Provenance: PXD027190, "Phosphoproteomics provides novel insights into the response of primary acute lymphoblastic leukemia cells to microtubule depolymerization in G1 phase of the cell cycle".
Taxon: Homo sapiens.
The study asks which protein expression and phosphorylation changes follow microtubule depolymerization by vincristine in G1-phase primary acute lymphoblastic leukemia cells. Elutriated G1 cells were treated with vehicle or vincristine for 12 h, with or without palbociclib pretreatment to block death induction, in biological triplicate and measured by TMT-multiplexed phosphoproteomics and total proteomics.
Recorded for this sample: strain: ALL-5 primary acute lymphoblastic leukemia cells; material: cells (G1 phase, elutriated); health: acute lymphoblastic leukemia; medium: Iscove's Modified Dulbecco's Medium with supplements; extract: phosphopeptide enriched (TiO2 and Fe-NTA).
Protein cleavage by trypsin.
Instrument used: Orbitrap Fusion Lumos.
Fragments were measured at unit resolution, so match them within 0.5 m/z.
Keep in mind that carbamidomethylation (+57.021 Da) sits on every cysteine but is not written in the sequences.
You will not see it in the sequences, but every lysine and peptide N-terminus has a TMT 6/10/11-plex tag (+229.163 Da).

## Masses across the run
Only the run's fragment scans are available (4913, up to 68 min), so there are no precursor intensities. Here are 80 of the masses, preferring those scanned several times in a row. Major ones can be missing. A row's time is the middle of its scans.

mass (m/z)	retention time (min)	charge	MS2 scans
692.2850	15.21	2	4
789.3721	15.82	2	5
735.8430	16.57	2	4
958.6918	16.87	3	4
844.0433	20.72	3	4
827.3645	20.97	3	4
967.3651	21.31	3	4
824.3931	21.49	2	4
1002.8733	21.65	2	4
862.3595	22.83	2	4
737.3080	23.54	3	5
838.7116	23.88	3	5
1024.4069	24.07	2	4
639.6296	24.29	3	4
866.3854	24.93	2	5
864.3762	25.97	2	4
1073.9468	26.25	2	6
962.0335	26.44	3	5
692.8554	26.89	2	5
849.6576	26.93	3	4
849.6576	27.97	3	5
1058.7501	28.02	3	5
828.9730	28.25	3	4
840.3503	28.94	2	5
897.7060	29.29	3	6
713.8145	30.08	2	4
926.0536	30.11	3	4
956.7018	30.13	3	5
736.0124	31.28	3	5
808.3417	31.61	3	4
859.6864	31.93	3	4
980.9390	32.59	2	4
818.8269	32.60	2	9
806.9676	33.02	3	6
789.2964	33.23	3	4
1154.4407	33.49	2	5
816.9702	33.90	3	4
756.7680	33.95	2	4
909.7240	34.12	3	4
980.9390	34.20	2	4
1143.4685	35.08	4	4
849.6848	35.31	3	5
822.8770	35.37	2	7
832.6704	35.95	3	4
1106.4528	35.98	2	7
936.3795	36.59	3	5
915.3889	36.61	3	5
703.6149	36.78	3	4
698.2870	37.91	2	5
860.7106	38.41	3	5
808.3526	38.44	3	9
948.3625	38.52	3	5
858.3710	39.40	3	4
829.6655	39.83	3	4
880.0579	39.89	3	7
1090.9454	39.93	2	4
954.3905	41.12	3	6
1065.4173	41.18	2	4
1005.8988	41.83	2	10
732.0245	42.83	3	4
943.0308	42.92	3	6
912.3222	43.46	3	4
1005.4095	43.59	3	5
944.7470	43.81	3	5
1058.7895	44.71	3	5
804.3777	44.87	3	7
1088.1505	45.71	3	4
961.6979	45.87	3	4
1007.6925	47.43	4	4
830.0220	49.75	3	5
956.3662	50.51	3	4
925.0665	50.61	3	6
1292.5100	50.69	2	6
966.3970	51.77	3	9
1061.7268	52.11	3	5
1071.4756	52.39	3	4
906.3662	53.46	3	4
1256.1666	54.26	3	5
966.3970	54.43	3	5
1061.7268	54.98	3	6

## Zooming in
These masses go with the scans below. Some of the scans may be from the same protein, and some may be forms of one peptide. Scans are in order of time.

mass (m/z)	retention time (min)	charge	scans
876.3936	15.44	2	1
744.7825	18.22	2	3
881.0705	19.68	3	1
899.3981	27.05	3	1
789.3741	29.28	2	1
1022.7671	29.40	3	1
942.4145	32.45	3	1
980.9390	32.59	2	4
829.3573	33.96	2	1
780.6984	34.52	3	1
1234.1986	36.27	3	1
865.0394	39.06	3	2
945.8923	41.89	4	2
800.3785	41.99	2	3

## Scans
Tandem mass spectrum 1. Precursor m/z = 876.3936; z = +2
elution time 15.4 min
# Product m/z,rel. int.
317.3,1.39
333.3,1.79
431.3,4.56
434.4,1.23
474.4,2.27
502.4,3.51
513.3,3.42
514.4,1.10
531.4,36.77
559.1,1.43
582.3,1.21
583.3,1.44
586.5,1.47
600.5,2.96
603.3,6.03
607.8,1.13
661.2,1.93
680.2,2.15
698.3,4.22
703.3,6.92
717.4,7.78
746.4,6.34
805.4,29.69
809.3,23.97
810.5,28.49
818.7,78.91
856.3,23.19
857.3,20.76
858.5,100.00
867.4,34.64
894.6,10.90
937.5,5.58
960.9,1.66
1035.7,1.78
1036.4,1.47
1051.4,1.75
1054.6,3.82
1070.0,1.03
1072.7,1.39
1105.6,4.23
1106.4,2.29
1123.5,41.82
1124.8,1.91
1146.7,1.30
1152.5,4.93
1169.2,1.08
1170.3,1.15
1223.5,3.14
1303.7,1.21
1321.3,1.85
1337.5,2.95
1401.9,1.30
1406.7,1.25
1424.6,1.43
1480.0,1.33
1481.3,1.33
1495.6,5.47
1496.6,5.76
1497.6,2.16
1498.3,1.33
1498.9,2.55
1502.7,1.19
Peptide call: SNATNSSYS(ph)PTTGR, 0.99
Interpreted peaks: b2+ at 431.3; a3+ at 474.4; b3+ at 502.4; y5-H2O+ at 513.3; y5-H2O+ isotope at 514.4; y5+ at 531.4; y6-H3PO4+ at 600.5; b4+ at 603.3; y6+ at 698.3; b5+ at 717.4; p-H2O++ at 867.4; y9-H3PO4+ at 937.5; y10-H3PO4+ at 1051.4; b8+ at 1054.6; b9-H3PO4+ at 1123.5; y11-H3PO4+ at 1152.5; y12-H3PO4+ at 1223.5; y13-H3PO4+ at 1337.5

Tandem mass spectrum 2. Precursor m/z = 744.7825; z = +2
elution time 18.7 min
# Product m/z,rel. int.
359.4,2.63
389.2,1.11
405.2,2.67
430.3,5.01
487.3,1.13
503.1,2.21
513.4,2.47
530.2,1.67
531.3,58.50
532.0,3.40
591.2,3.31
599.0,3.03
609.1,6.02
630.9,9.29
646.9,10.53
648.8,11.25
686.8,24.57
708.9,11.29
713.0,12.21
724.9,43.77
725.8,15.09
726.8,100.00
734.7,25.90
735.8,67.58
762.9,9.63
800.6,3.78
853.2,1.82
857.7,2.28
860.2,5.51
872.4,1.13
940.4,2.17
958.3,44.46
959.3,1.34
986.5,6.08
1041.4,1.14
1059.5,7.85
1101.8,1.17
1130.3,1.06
Peptide call: EATPDGGEDS(ph)DS, 0.75; else EATPDGGEDSDS(ph), 0.25
These differ only in where the modification sits.
Interpreted peaks for the leading candidate: b1+ at 359.4; y4-H3PO4+ at 405.2; b2+ at 430.3; y4+ at 503.1; b3-H2O+ at 513.4; b3+ at 531.3; y6-H3PO4+ at 591.2; p-H2O++ at 735.8; b6+ at 800.6; b7+ at 857.7; y9-H3PO4+ at 860.2; y9-H2O+ at 940.4; y9+ at 958.3; y9+ isotope at 959.3; b8+ at 986.5; y10+ at 1059.5

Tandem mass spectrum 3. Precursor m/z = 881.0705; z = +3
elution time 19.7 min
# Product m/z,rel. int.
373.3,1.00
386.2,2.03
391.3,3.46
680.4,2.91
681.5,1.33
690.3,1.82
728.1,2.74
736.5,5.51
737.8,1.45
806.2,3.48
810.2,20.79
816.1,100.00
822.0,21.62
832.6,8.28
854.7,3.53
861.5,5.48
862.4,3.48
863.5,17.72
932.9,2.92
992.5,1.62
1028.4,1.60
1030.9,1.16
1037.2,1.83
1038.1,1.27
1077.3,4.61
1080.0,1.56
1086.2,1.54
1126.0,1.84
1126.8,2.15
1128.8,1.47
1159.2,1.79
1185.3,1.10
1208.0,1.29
Peptide call: RPQS(ph)PGAS(ph)PSQAERLPSDSER, 0.60; else RPQSPGAS(ph)PS(ph)QAERLPSDSER, 0.15; else RPQS(ph)PGASPS(ph)QAERLPSDSER, 0.15
These differ only in where the modification sits.
Interpreted peaks for the leading candidate: b1+ at 386.2; y3+ at 391.3; b4-H3PO4+ at 680.4; b4-H3PO4+ isotope at 681.5; y13++ at 736.5; y15-H3PO4++ at 806.2; b13-H2O++ at 832.6; y17++ at 932.9; b18-H3PO4++ at 1077.3

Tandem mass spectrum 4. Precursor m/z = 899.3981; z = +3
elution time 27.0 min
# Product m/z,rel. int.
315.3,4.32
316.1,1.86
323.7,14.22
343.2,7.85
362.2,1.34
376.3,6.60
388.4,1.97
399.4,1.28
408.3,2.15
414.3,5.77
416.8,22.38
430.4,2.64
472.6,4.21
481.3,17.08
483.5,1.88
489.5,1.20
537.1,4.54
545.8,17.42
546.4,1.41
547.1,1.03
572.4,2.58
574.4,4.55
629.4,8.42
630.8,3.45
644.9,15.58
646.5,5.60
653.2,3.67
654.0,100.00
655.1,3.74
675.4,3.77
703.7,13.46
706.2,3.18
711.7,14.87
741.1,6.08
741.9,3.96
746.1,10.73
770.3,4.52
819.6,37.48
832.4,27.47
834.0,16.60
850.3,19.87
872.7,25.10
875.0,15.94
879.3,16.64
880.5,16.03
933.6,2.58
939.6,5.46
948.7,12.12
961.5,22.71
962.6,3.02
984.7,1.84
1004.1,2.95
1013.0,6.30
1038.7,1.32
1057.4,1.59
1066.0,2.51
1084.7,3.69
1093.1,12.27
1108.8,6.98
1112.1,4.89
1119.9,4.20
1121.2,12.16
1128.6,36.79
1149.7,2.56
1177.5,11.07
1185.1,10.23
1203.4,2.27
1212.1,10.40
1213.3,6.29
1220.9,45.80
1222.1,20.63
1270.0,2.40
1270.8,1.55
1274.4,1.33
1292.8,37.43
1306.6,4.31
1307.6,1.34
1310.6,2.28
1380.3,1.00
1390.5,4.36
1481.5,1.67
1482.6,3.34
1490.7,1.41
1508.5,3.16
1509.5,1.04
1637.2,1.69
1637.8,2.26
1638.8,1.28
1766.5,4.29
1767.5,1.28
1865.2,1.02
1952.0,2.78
Peptide call: IACEEEFS(ph)DSEEEGEGGRK, 0.95
Interpreted peaks: a1+ at 315.3; y4++ at 323.7; b1+ at 343.2; y1+ at 376.3; b2+ at 414.3; y6++ or b5++ at 416.8; y7++ or b6++ at 481.3; y8++ at 545.8; y3-NH3+ at 572.4; b3+ at 574.4; y4-NH3+ at 629.4; y10-H2O++ at 644.9; y4+ at 646.5; y10++ at 654.0; a4+ at 675.4; y11++ at 711.7; y12-H3PO4++ at 746.1; b12-H3PO4++ or y13-H3PO4++ at 819.6; y6+ or b5+ at 832.4; y15-H3PO4++ at 948.7; y7+ or b6+ at 961.5; y16-H3PO4++ at 1013.0; y17-H3PO4++ at 1093.1; b7+ at 1108.8; b18-H3PO4++ at 1112.1; y18-H3PO4++ at 1128.6; y18++ or b8-H3PO4+ at 1177.5; y10+ at 1306.6; y10+ isotope at 1307.6; b9+ at 1390.5; y12-H3PO4+ at 1490.7; b11-H3PO4+ at 1508.5; b11-H3PO4+ isotope at 1509.5

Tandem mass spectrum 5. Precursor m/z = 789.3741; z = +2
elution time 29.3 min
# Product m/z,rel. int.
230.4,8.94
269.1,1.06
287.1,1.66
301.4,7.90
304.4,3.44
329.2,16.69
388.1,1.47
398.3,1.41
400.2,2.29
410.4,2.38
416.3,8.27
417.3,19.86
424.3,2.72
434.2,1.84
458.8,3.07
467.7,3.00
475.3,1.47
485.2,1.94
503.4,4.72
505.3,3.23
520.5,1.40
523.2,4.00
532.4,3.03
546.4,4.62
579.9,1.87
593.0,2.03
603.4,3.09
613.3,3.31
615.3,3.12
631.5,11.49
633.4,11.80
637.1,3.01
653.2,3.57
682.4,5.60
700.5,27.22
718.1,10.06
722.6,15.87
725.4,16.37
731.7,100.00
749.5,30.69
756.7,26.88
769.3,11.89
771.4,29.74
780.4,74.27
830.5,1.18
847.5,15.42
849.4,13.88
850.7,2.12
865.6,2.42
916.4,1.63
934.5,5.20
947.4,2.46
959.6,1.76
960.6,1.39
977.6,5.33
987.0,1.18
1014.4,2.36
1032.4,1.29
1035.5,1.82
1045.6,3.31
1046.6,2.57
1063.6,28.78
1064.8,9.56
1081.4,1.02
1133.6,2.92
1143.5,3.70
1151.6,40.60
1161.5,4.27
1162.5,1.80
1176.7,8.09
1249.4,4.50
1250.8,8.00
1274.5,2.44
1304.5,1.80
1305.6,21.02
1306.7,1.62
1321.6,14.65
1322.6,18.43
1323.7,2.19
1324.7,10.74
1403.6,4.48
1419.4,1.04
Peptide call: VSSQS(ph)FSEIER, 0.80; else VSSQSFS(ph)EIER, 0.15
These differ only in where the modification sits.
Interpreted peaks for the leading candidate: b1+ at 329.2; b2-H2O+ at 398.3; y3-NH3+ at 400.2; b2+ at 416.3; y3+ at 417.3; a3+ at 475.3; b3+ at 503.4; y4+ at 546.4; a4+ at 603.4; b4-H2O+ at 613.3; y5-H2O+ at 615.3; b4+ at 631.5; y5+ at 633.4; b5-H3PO4+ at 700.5; b6-H3PO4+ at 847.5; y7-H3PO4+ at 849.4; b7-H3PO4+ at 934.5; y7+ at 947.4; y8-H3PO4+ at 977.6; b7-H2O+ at 1014.4; b8-H3PO4+ at 1063.6; b8-H3PO4+ isotope at 1064.8; a8+ at 1133.6; b8-H2O+ at 1143.5; y10-H3PO4+ at 1151.6; b8+ at 1161.5; b9-H3PO4+ at 1176.7; y10+ at 1249.4; b9+ at 1274.5; b10-H3PO4+ at 1305.6; b10-H3PO4+ isotope at 1306.7; b10+ at 1403.6

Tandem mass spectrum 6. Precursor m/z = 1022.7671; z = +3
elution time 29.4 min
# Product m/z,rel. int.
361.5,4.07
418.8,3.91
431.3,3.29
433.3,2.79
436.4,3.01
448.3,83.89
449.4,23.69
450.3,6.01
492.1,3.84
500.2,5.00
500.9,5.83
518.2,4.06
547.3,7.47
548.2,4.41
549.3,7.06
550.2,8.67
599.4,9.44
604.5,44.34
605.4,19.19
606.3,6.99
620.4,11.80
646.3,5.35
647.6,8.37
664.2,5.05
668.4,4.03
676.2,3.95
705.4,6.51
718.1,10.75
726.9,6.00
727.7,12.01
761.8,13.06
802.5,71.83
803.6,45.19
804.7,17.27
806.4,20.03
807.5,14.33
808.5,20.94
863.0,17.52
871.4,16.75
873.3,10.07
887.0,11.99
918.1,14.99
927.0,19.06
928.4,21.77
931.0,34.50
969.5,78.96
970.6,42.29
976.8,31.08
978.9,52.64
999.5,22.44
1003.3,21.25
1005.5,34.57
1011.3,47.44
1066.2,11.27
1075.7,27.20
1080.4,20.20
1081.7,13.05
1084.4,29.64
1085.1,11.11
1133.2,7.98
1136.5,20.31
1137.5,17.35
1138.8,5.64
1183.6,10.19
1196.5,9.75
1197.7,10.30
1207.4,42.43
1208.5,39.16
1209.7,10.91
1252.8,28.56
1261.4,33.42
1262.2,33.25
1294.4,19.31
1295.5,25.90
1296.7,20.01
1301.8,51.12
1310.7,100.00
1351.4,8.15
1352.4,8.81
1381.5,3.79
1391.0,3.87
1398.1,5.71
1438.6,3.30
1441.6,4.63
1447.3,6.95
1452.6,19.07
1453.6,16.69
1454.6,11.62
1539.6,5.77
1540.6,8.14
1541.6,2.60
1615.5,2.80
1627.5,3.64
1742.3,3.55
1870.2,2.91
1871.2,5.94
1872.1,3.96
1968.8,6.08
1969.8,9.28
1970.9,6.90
Peptide call: MGSDGESDQASGTSSDEVQS(ph)PTGVCLR, 0.99
Interpreted peaks: y3-NH3+ at 431.3; y8-H3PO4++ at 436.4; y3+ at 448.3; y3+ isotope at 449.4; y4+ at 547.3; y5+ at 604.5; y5+ isotope at 605.4; b4+ at 620.4; y6+ at 705.4; b13-H2O++ at 718.1; b13++ at 726.9; y7+ at 802.5; y7+ isotope at 803.6; b6+ at 806.4; b16++ at 871.4; y16++ at 887.0; b17-H2O++ at 927.0; y8+ at 969.5; y8+ isotope at 970.6; b18-H2O++ at 976.8; b20-H3PO4++ at 1084.4; b9+ at 1136.5; b9+ isotope at 1137.5; b24-H3PO4++ at 1261.4; b13+ at 1452.6; b13+ isotope at 1453.6; b18+ at 1969.8; b18+ isotope at 1970.9

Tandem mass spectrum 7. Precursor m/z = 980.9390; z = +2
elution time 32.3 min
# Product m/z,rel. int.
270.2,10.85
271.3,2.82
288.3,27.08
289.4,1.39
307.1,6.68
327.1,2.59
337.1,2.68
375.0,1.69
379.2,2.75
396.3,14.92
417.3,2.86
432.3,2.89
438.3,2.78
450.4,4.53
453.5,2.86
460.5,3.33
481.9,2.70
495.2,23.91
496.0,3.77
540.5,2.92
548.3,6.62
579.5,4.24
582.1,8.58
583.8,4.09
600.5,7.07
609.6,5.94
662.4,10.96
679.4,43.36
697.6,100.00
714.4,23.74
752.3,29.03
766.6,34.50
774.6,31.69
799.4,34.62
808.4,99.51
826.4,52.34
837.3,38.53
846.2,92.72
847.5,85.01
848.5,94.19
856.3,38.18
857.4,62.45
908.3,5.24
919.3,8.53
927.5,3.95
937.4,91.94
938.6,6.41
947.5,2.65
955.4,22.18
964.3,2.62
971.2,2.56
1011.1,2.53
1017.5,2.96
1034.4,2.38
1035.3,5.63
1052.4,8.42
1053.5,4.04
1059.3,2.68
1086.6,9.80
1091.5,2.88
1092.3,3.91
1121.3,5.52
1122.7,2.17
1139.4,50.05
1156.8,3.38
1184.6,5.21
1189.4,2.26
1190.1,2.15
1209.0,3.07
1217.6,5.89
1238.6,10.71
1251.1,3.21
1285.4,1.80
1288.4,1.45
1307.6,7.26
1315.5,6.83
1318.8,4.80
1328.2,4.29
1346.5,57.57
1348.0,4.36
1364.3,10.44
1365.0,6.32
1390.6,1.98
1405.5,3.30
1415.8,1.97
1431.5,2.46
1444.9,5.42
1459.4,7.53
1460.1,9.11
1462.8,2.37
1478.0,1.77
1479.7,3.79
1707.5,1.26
Peptide call: unknown

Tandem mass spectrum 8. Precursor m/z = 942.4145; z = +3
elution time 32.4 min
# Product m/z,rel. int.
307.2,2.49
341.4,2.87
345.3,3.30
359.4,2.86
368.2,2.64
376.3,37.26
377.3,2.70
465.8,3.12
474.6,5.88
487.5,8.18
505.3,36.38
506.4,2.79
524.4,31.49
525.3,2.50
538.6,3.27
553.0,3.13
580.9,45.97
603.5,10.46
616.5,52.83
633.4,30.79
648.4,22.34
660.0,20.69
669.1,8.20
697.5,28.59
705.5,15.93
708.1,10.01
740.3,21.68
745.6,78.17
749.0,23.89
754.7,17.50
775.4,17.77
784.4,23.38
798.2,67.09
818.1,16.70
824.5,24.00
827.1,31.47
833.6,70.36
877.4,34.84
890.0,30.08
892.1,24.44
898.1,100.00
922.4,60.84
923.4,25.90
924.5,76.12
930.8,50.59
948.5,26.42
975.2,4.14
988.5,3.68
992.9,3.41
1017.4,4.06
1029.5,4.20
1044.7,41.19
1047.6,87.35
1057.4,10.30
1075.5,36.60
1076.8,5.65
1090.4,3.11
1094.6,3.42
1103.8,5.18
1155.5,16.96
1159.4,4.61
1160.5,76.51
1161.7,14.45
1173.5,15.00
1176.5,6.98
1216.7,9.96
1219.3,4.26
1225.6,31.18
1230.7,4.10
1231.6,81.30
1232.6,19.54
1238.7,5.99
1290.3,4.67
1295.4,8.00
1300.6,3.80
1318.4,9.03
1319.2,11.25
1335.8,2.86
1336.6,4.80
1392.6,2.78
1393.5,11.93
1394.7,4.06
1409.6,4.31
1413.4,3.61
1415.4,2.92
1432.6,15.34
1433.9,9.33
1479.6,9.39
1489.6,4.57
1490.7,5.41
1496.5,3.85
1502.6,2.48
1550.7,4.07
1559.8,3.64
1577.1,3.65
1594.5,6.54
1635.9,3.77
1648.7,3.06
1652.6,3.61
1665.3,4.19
Peptide call: DEETEDVLASNGYES(ph)DEQEK, 0.99
Interpreted peaks: b1+ at 345.3; y1-NH3+ at 359.4; y1+ at 376.3; y1+ isotope at 377.3; y2+ at 505.3; y2+ isotope at 506.4; b8++ at 580.9; b3+ at 603.5; b9++ or y3-NH3+ at 616.5; y3+ at 633.4; y9-H3PO4++ at 648.4; b10++ at 660.0; y8++ at 669.1; y9++ at 697.5; y10-H3PO4++ at 705.5; b11-H2O++ at 708.1; b12++ at 745.6; y11-H3PO4++ at 749.0; y10++ at 754.7; y12-H3PO4++ at 784.4; y11++ at 798.2; b13-H2O++ at 818.1; y12-H2O++ at 824.5; b13++ at 827.1; y12++ or b5+ at 833.6; y5+ at 877.4; y13++ at 890.0; b6+ at 948.5; b15++ at 975.2; b7-H2O+ at 1029.5; y6+ at 1044.7; b7+ at 1047.6; y7-H3PO4+ at 1075.5; y7-H2O+ at 1155.5; b8+ at 1160.5; b8+ isotope at 1161.7; y7+ at 1173.5; b19-H2O++ at 1216.7; b19++ at 1225.6; b9+ at 1231.6; b9+ isotope at 1232.6; y8-H3PO4+ at 1238.7; b10-H2O+ at 1300.6; y8+ at 1336.6; y9+ at 1393.5; y9+ isotope at 1394.7; y10-H3PO4+ at 1409.6; b11+ at 1432.6; y10-NH3+ at 1490.7; y11+ at 1594.5; y12-NH3+ at 1648.7; b13+ at 1652.6

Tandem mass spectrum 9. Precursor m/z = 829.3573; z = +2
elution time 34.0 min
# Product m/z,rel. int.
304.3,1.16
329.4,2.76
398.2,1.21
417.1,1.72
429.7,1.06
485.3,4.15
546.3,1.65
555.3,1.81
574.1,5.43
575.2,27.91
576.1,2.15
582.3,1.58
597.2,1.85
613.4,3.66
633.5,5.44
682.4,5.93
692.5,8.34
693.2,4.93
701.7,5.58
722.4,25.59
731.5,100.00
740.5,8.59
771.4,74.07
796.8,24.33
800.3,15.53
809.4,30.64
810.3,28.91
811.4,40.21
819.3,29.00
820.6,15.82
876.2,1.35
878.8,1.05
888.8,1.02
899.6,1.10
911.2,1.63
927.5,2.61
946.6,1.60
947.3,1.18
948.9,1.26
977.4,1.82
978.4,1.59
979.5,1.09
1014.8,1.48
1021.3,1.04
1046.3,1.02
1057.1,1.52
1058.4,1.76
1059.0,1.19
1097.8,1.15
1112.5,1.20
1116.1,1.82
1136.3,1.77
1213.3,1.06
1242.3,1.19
Peptide call: VSS(ph)QS(ph)FSEIER, 0.50; else VS(ph)SQS(ph)FSEIER, 0.35; else none of these, 0.15
These differ only in where the modification sits.
Interpreted peaks for the leading candidate: b1+ at 329.4; b3-H3PO4+ at 485.3; b4-H3PO4+ at 613.4; y5+ at 633.5; b4-H2O+ at 693.2; p-H2O++ at 820.6; b6-H3PO4+ at 927.5

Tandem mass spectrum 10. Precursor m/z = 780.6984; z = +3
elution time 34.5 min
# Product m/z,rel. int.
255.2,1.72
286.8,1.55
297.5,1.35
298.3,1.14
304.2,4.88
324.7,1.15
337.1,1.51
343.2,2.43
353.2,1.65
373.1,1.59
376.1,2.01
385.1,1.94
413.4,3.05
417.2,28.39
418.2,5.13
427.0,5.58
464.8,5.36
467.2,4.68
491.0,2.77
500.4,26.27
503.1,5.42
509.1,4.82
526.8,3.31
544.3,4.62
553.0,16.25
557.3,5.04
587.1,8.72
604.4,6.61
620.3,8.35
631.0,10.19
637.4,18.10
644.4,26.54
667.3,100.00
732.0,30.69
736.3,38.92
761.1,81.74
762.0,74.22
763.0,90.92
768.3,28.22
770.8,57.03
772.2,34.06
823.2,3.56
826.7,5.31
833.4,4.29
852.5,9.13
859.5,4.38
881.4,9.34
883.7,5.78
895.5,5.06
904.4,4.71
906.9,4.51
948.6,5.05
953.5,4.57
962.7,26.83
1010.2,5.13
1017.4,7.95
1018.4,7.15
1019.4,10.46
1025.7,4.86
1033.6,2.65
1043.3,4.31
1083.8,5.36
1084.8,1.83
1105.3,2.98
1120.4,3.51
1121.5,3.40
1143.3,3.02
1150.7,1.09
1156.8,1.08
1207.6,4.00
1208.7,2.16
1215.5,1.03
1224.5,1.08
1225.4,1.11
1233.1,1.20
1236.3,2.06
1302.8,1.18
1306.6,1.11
Peptide call: ITLSSQSASS(ph)SSEEGYLER, 0.35; else ITLSSQSASSS(ph)SEEGYLER, 0.25; else ITLSSQSASSSS(ph)EEGYLER, 0.15; else ITLSSQSAS(ph)SSSEEGYLER, 0.10; else none of these, 0.15
These differ only in where the modification sits.
Interpreted peaks for the leading candidate: y2+ at 304.2; b1+ at 343.2; y3+ at 417.2; y3+ isotope at 418.2; b9++ at 553.0; b3+ at 557.3; b10-H3PO4++ at 587.1; y5-NH3+ at 620.3; b11-H3PO4++ at 631.0; y5+ at 637.4; b4+ at 644.4; b14++ at 852.5; b6+ at 859.5; b15++ at 881.4; y7+ at 895.5; b16-H2O++ at 953.5; b16++ at 962.7; b8+ at 1017.4; b17++ at 1019.4; y10+ at 1236.3

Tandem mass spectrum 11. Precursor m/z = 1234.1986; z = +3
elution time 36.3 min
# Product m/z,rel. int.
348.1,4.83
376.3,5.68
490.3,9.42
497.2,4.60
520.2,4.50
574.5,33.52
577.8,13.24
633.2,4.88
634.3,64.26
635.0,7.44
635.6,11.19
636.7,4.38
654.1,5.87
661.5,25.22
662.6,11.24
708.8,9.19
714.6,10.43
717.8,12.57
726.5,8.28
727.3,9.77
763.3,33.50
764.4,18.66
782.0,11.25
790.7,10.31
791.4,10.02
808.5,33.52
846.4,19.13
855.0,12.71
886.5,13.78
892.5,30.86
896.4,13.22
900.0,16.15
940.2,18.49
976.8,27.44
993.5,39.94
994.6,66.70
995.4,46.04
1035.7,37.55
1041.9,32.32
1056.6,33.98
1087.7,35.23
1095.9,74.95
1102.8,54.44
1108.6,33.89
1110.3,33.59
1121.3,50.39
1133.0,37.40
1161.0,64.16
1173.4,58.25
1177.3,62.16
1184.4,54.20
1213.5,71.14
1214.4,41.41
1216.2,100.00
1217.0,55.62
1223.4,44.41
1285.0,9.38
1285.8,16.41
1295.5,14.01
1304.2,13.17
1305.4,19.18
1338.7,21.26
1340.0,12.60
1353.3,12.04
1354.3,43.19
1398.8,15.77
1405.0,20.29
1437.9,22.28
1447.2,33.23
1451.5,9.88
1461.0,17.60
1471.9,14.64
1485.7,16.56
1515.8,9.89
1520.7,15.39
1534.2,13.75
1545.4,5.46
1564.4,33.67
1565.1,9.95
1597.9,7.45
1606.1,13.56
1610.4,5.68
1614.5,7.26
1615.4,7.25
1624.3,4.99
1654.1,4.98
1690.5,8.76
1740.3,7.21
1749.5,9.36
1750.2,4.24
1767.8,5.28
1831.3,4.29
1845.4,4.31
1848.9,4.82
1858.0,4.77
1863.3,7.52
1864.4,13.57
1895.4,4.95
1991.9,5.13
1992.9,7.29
Peptide call: STGVSFWTQDSDENEQEQQS(ph)DTEEGSNK, 0.65; else STGVSFWTQDS(ph)DENEQEQQSDTEEGSNK, 0.35
These differ only in where the modification sits.
Interpreted peaks for the leading candidate: y1+ at 376.3; y2+ at 490.3; y7++ at 497.2; b4+ at 574.5; y4+ at 634.3; b5+ at 661.5; b5+ isotope at 662.6; y5+ at 763.3; y5+ isotope at 764.4; y12-H3PO4++ at 782.0; b6+ at 808.5; y6+ at 892.5; y7+ at 993.5; b7+ at 994.6; b7+ isotope at 995.4; b8+ at 1095.9; y8+ at 1108.6; y18-H3PO4++ at 1133.0; b19++ at 1213.5; b10+ at 1338.7; y21++ at 1354.3; b22++ at 1405.0; y22++ at 1447.2; y23-H3PO4++ at 1471.9; y23++ at 1520.7; b24++ at 1534.2; y24++ at 1564.4; b26++ at 1606.1; b27-H3PO4++ at 1614.5; b27-H2O++ at 1654.1

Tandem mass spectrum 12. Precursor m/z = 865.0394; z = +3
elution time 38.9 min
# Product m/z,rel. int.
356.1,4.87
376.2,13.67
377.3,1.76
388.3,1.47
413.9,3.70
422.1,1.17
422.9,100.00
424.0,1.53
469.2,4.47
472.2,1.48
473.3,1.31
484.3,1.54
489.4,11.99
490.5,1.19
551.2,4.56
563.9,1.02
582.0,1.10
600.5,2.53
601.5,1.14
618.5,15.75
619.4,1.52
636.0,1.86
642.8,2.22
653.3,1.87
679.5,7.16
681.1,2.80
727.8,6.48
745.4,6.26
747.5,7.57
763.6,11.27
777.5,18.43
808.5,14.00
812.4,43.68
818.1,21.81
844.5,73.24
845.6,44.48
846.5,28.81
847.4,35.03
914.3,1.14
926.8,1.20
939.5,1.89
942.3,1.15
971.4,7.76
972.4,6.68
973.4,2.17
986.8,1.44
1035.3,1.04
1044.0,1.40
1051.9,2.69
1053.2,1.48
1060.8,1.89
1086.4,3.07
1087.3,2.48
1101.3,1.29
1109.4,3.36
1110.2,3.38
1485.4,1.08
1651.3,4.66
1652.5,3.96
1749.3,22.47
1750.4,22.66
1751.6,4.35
Peptide call: SAYQEYDS(ph)DS(ph)DVPEELK, 0.98
Interpreted peaks: y1+ at 376.2; y1+ isotope at 377.3; y5++ at 422.9; y2+ at 489.4; y2+ isotope at 490.5; b3+ at 551.2; y3-H2O+ at 600.5; y3-H2O+ isotope at 601.5; y3+ at 618.5; y3+ isotope at 619.4; b4+ at 679.5; y10-H2O++ at 745.4; y4+ at 747.5; b5+ at 808.5; y5+ at 844.5; y5+ isotope at 845.6; b6+ at 971.4; b7+ at 1086.4; b7+ isotope at 1087.3; b16++ at 1109.4

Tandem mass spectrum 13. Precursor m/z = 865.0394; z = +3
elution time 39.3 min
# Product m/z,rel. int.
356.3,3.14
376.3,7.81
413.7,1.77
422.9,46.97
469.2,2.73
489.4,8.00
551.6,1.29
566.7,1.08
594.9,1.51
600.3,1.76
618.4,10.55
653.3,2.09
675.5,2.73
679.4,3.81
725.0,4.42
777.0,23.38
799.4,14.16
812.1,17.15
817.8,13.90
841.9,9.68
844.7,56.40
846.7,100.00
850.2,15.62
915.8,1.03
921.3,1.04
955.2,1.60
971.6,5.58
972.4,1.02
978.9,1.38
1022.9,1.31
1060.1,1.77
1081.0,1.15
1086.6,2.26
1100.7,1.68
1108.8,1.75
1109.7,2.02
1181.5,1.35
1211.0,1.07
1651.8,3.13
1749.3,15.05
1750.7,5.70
Same precursor as scan 12 and at about the same time. Shared peaks include that scan's b6+, b7+, b16++, y1+, y2+, y3+, y5+ and y5++.
Peptide call: SAYQEYDS(ph)DS(ph)DVPEELK, 0.95
Interpreted peaks: y1+ at 376.3; y5++ at 422.9; y2+ at 489.4; y3+ at 618.4; b4+ at 679.4; b11-H3PO4++ at 777.0; y11++ at 812.1; y5+ at 844.7; b6+ at 971.6; b6+ isotope at 972.4; b7+ at 1086.6; b16++ at 1109.7; b12-H3PO4+ at 1651.8

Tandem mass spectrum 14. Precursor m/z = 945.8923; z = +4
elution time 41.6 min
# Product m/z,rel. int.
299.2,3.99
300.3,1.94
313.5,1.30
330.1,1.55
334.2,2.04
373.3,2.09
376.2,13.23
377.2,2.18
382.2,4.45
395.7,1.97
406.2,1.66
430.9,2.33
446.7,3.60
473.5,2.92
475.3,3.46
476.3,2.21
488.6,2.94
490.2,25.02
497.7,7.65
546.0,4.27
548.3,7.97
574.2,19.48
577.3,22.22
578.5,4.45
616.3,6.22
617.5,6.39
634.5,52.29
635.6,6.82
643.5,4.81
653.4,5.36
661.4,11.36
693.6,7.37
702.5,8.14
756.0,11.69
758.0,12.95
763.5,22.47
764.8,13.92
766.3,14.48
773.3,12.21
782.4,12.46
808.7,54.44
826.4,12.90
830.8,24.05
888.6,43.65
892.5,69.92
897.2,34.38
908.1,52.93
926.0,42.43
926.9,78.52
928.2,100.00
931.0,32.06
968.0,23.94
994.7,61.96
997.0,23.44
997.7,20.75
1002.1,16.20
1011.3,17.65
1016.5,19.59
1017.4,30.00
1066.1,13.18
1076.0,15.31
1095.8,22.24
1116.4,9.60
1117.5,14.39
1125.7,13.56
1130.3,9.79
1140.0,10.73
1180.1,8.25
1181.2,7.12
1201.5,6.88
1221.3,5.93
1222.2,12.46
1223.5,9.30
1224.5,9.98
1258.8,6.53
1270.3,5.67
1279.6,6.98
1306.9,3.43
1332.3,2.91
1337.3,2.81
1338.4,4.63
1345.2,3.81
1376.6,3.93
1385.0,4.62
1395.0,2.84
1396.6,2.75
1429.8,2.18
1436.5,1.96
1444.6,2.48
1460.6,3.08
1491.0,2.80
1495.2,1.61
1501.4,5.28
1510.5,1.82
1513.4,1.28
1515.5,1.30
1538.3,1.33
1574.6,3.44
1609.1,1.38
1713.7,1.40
Peptide call: STGVSFWTQDS(ph)DENEQEQQS(ph)DTEEGSNK, 0.80; else STGVSFWTQDS(ph)DENEQEQQSDT(ph)EEGSNK, 0.20
These differ only in where the modification sits.
Interpreted peaks for the leading candidate: y1+ at 376.2; y1+ isotope at 377.2; b3+ at 475.3; y2+ at 490.2; b4+ at 574.2; y3+ at 577.3; y3+ isotope at 578.5; y4+ at 634.5; y4+ isotope at 635.6; b5-H2O+ at 643.5; y10-H3PO4++ at 653.4; b5+ at 661.4; y10++ at 702.5; y5+ at 763.5; y11++ at 766.3; b6+ at 808.7; y12++ at 830.8; y6+ at 892.5; b7+ at 994.7; b15++ at 997.0; y15++ at 1016.5; b8+ at 1095.8; b17-H2O++ at 1116.4; b17++ at 1125.7; y18++ at 1222.2; b9+ at 1223.5; y19++ at 1279.6; b20++ at 1337.3; y21-H3PO4++ at 1345.2; b23-H3PO4++ at 1460.6

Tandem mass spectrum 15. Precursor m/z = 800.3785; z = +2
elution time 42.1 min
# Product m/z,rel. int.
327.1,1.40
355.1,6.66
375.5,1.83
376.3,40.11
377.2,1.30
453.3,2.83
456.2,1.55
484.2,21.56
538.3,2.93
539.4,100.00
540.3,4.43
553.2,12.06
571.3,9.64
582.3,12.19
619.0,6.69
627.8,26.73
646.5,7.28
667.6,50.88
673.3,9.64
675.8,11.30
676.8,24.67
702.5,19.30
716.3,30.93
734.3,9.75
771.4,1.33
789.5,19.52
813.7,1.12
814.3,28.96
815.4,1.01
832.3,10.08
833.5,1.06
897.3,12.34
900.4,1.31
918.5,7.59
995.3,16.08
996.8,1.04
Peptide call: TQY(ph)S(ph)TRVVTR, 0.20; else T(ph)QYS(ph)TRVVTR, 0.15; else TQYS(ph)TRVVT(ph)R, 0.10; else TQY(ph)STRVVT(ph)R, 0.10; else none of these, 0.45
These differ only in where the modification sits.
Interpreted peaks for the leading candidate: y8++ at 571.3; b3+ at 702.5; b4-H3PO4+ at 771.4

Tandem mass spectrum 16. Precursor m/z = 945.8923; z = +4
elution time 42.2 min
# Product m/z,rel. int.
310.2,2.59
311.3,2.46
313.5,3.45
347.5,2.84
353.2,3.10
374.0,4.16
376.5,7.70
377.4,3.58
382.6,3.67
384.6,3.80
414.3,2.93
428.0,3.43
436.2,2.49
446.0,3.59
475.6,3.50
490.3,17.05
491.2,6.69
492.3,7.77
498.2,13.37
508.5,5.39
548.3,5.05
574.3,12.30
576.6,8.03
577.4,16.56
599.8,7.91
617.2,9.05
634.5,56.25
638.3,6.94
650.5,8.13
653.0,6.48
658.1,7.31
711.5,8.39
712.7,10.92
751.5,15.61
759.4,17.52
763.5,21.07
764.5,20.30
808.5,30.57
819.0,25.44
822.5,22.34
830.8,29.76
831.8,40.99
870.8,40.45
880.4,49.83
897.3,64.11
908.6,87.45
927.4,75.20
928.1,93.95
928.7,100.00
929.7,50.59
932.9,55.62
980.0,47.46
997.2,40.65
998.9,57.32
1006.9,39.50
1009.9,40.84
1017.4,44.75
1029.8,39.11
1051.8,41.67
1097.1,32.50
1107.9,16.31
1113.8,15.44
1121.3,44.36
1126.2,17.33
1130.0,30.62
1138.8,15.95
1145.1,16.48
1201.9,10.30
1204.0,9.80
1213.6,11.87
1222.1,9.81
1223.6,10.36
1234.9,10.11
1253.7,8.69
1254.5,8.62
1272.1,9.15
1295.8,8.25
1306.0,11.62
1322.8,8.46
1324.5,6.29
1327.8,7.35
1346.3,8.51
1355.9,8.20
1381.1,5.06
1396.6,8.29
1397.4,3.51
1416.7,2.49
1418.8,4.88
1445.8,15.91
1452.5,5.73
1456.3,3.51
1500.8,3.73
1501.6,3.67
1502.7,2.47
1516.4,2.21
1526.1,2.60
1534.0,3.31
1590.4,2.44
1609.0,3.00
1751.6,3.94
Peptide call: STGVSFWTQDS(ph)DENEQEQQS(ph)DTEEGSNK, 0.45; else STGVSFWTQDS(ph)DENEQEQQSDT(ph)EEGSNK, 0.30; else STGVSFWTQDSDENEQEQQS(ph)DT(ph)EEGSNK, 0.10; else none of these, 0.15
These differ only in where the modification sits.
Interpreted peaks for the leading candidate: y1+ at 376.5; y2+ at 490.3; y2+ isotope at 491.2; b4+ at 574.3; y3+ at 577.4; y4+ at 634.5; y9++ at 638.3; y5+ at 763.5; b6+ at 808.5; y12++ at 830.8; b15++ at 997.2; b16-H2O++ at 1051.8; y17++ at 1138.8; y18++ at 1222.1; b9+ at 1223.6; b19++ at 1253.7; b22-H3PO4++ at 1396.6; b23-H2O++ at 1500.8

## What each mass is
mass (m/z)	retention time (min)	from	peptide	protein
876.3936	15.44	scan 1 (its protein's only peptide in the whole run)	SNATNSSYS(ph)PTTGR	TIAM1 (rests on one peptide)
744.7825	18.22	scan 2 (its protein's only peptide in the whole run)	EATPDGGEDS(ph)DS (site uncertain)	DTNBP1 (rests on one peptide)
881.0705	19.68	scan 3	RPQS(ph)PGAS(ph)PSQAERLPSDSER (site uncertain)	SPEN
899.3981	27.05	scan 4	IACEEEFS(ph)DSEEEGEGGRK	HDAC1
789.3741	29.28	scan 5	VSSQS(ph)FSEIER (site uncertain)	ARFGAP2
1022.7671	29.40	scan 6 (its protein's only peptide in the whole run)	MGSDGESDQASGTSSDEVQS(ph)PTGVCLR	CDK17 (rests on one peptide)
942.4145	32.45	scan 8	DEETEDVLASNGYES(ph)DEQEK	VPS50
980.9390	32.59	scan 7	unassigned	-
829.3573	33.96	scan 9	VSS(ph)QS(ph)FSEIER (site uncertain)	ARFGAP2
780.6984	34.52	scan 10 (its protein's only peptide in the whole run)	ITLSSQSASS(ph)SSEEGYLER (only a guess)	KAT6A, if the peptide is right (rests on one peptide)
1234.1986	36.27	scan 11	STGVSFWTQDSDENEQEQQS(ph)DTEEGSNK (site uncertain)	PPP1R12A
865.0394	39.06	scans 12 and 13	SAYQEYDS(ph)DS(ph)DVPEELK	VPS50
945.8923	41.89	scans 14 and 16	STGVSFWTQDS(ph)DENEQEQQS(ph)DTEEGSNK (site uncertain)	PPP1R12A
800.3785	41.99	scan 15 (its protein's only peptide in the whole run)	TQY(ph)S(ph)TRVVTR (only a guess)	SLC1A6, if the peptide is right (rests on one peptide)

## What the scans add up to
- Scans 8, 12 and 13: 2 peptides of Syndetin (VPS50, Q96JG6). These scans cover residues 532-568 of its 964 residues.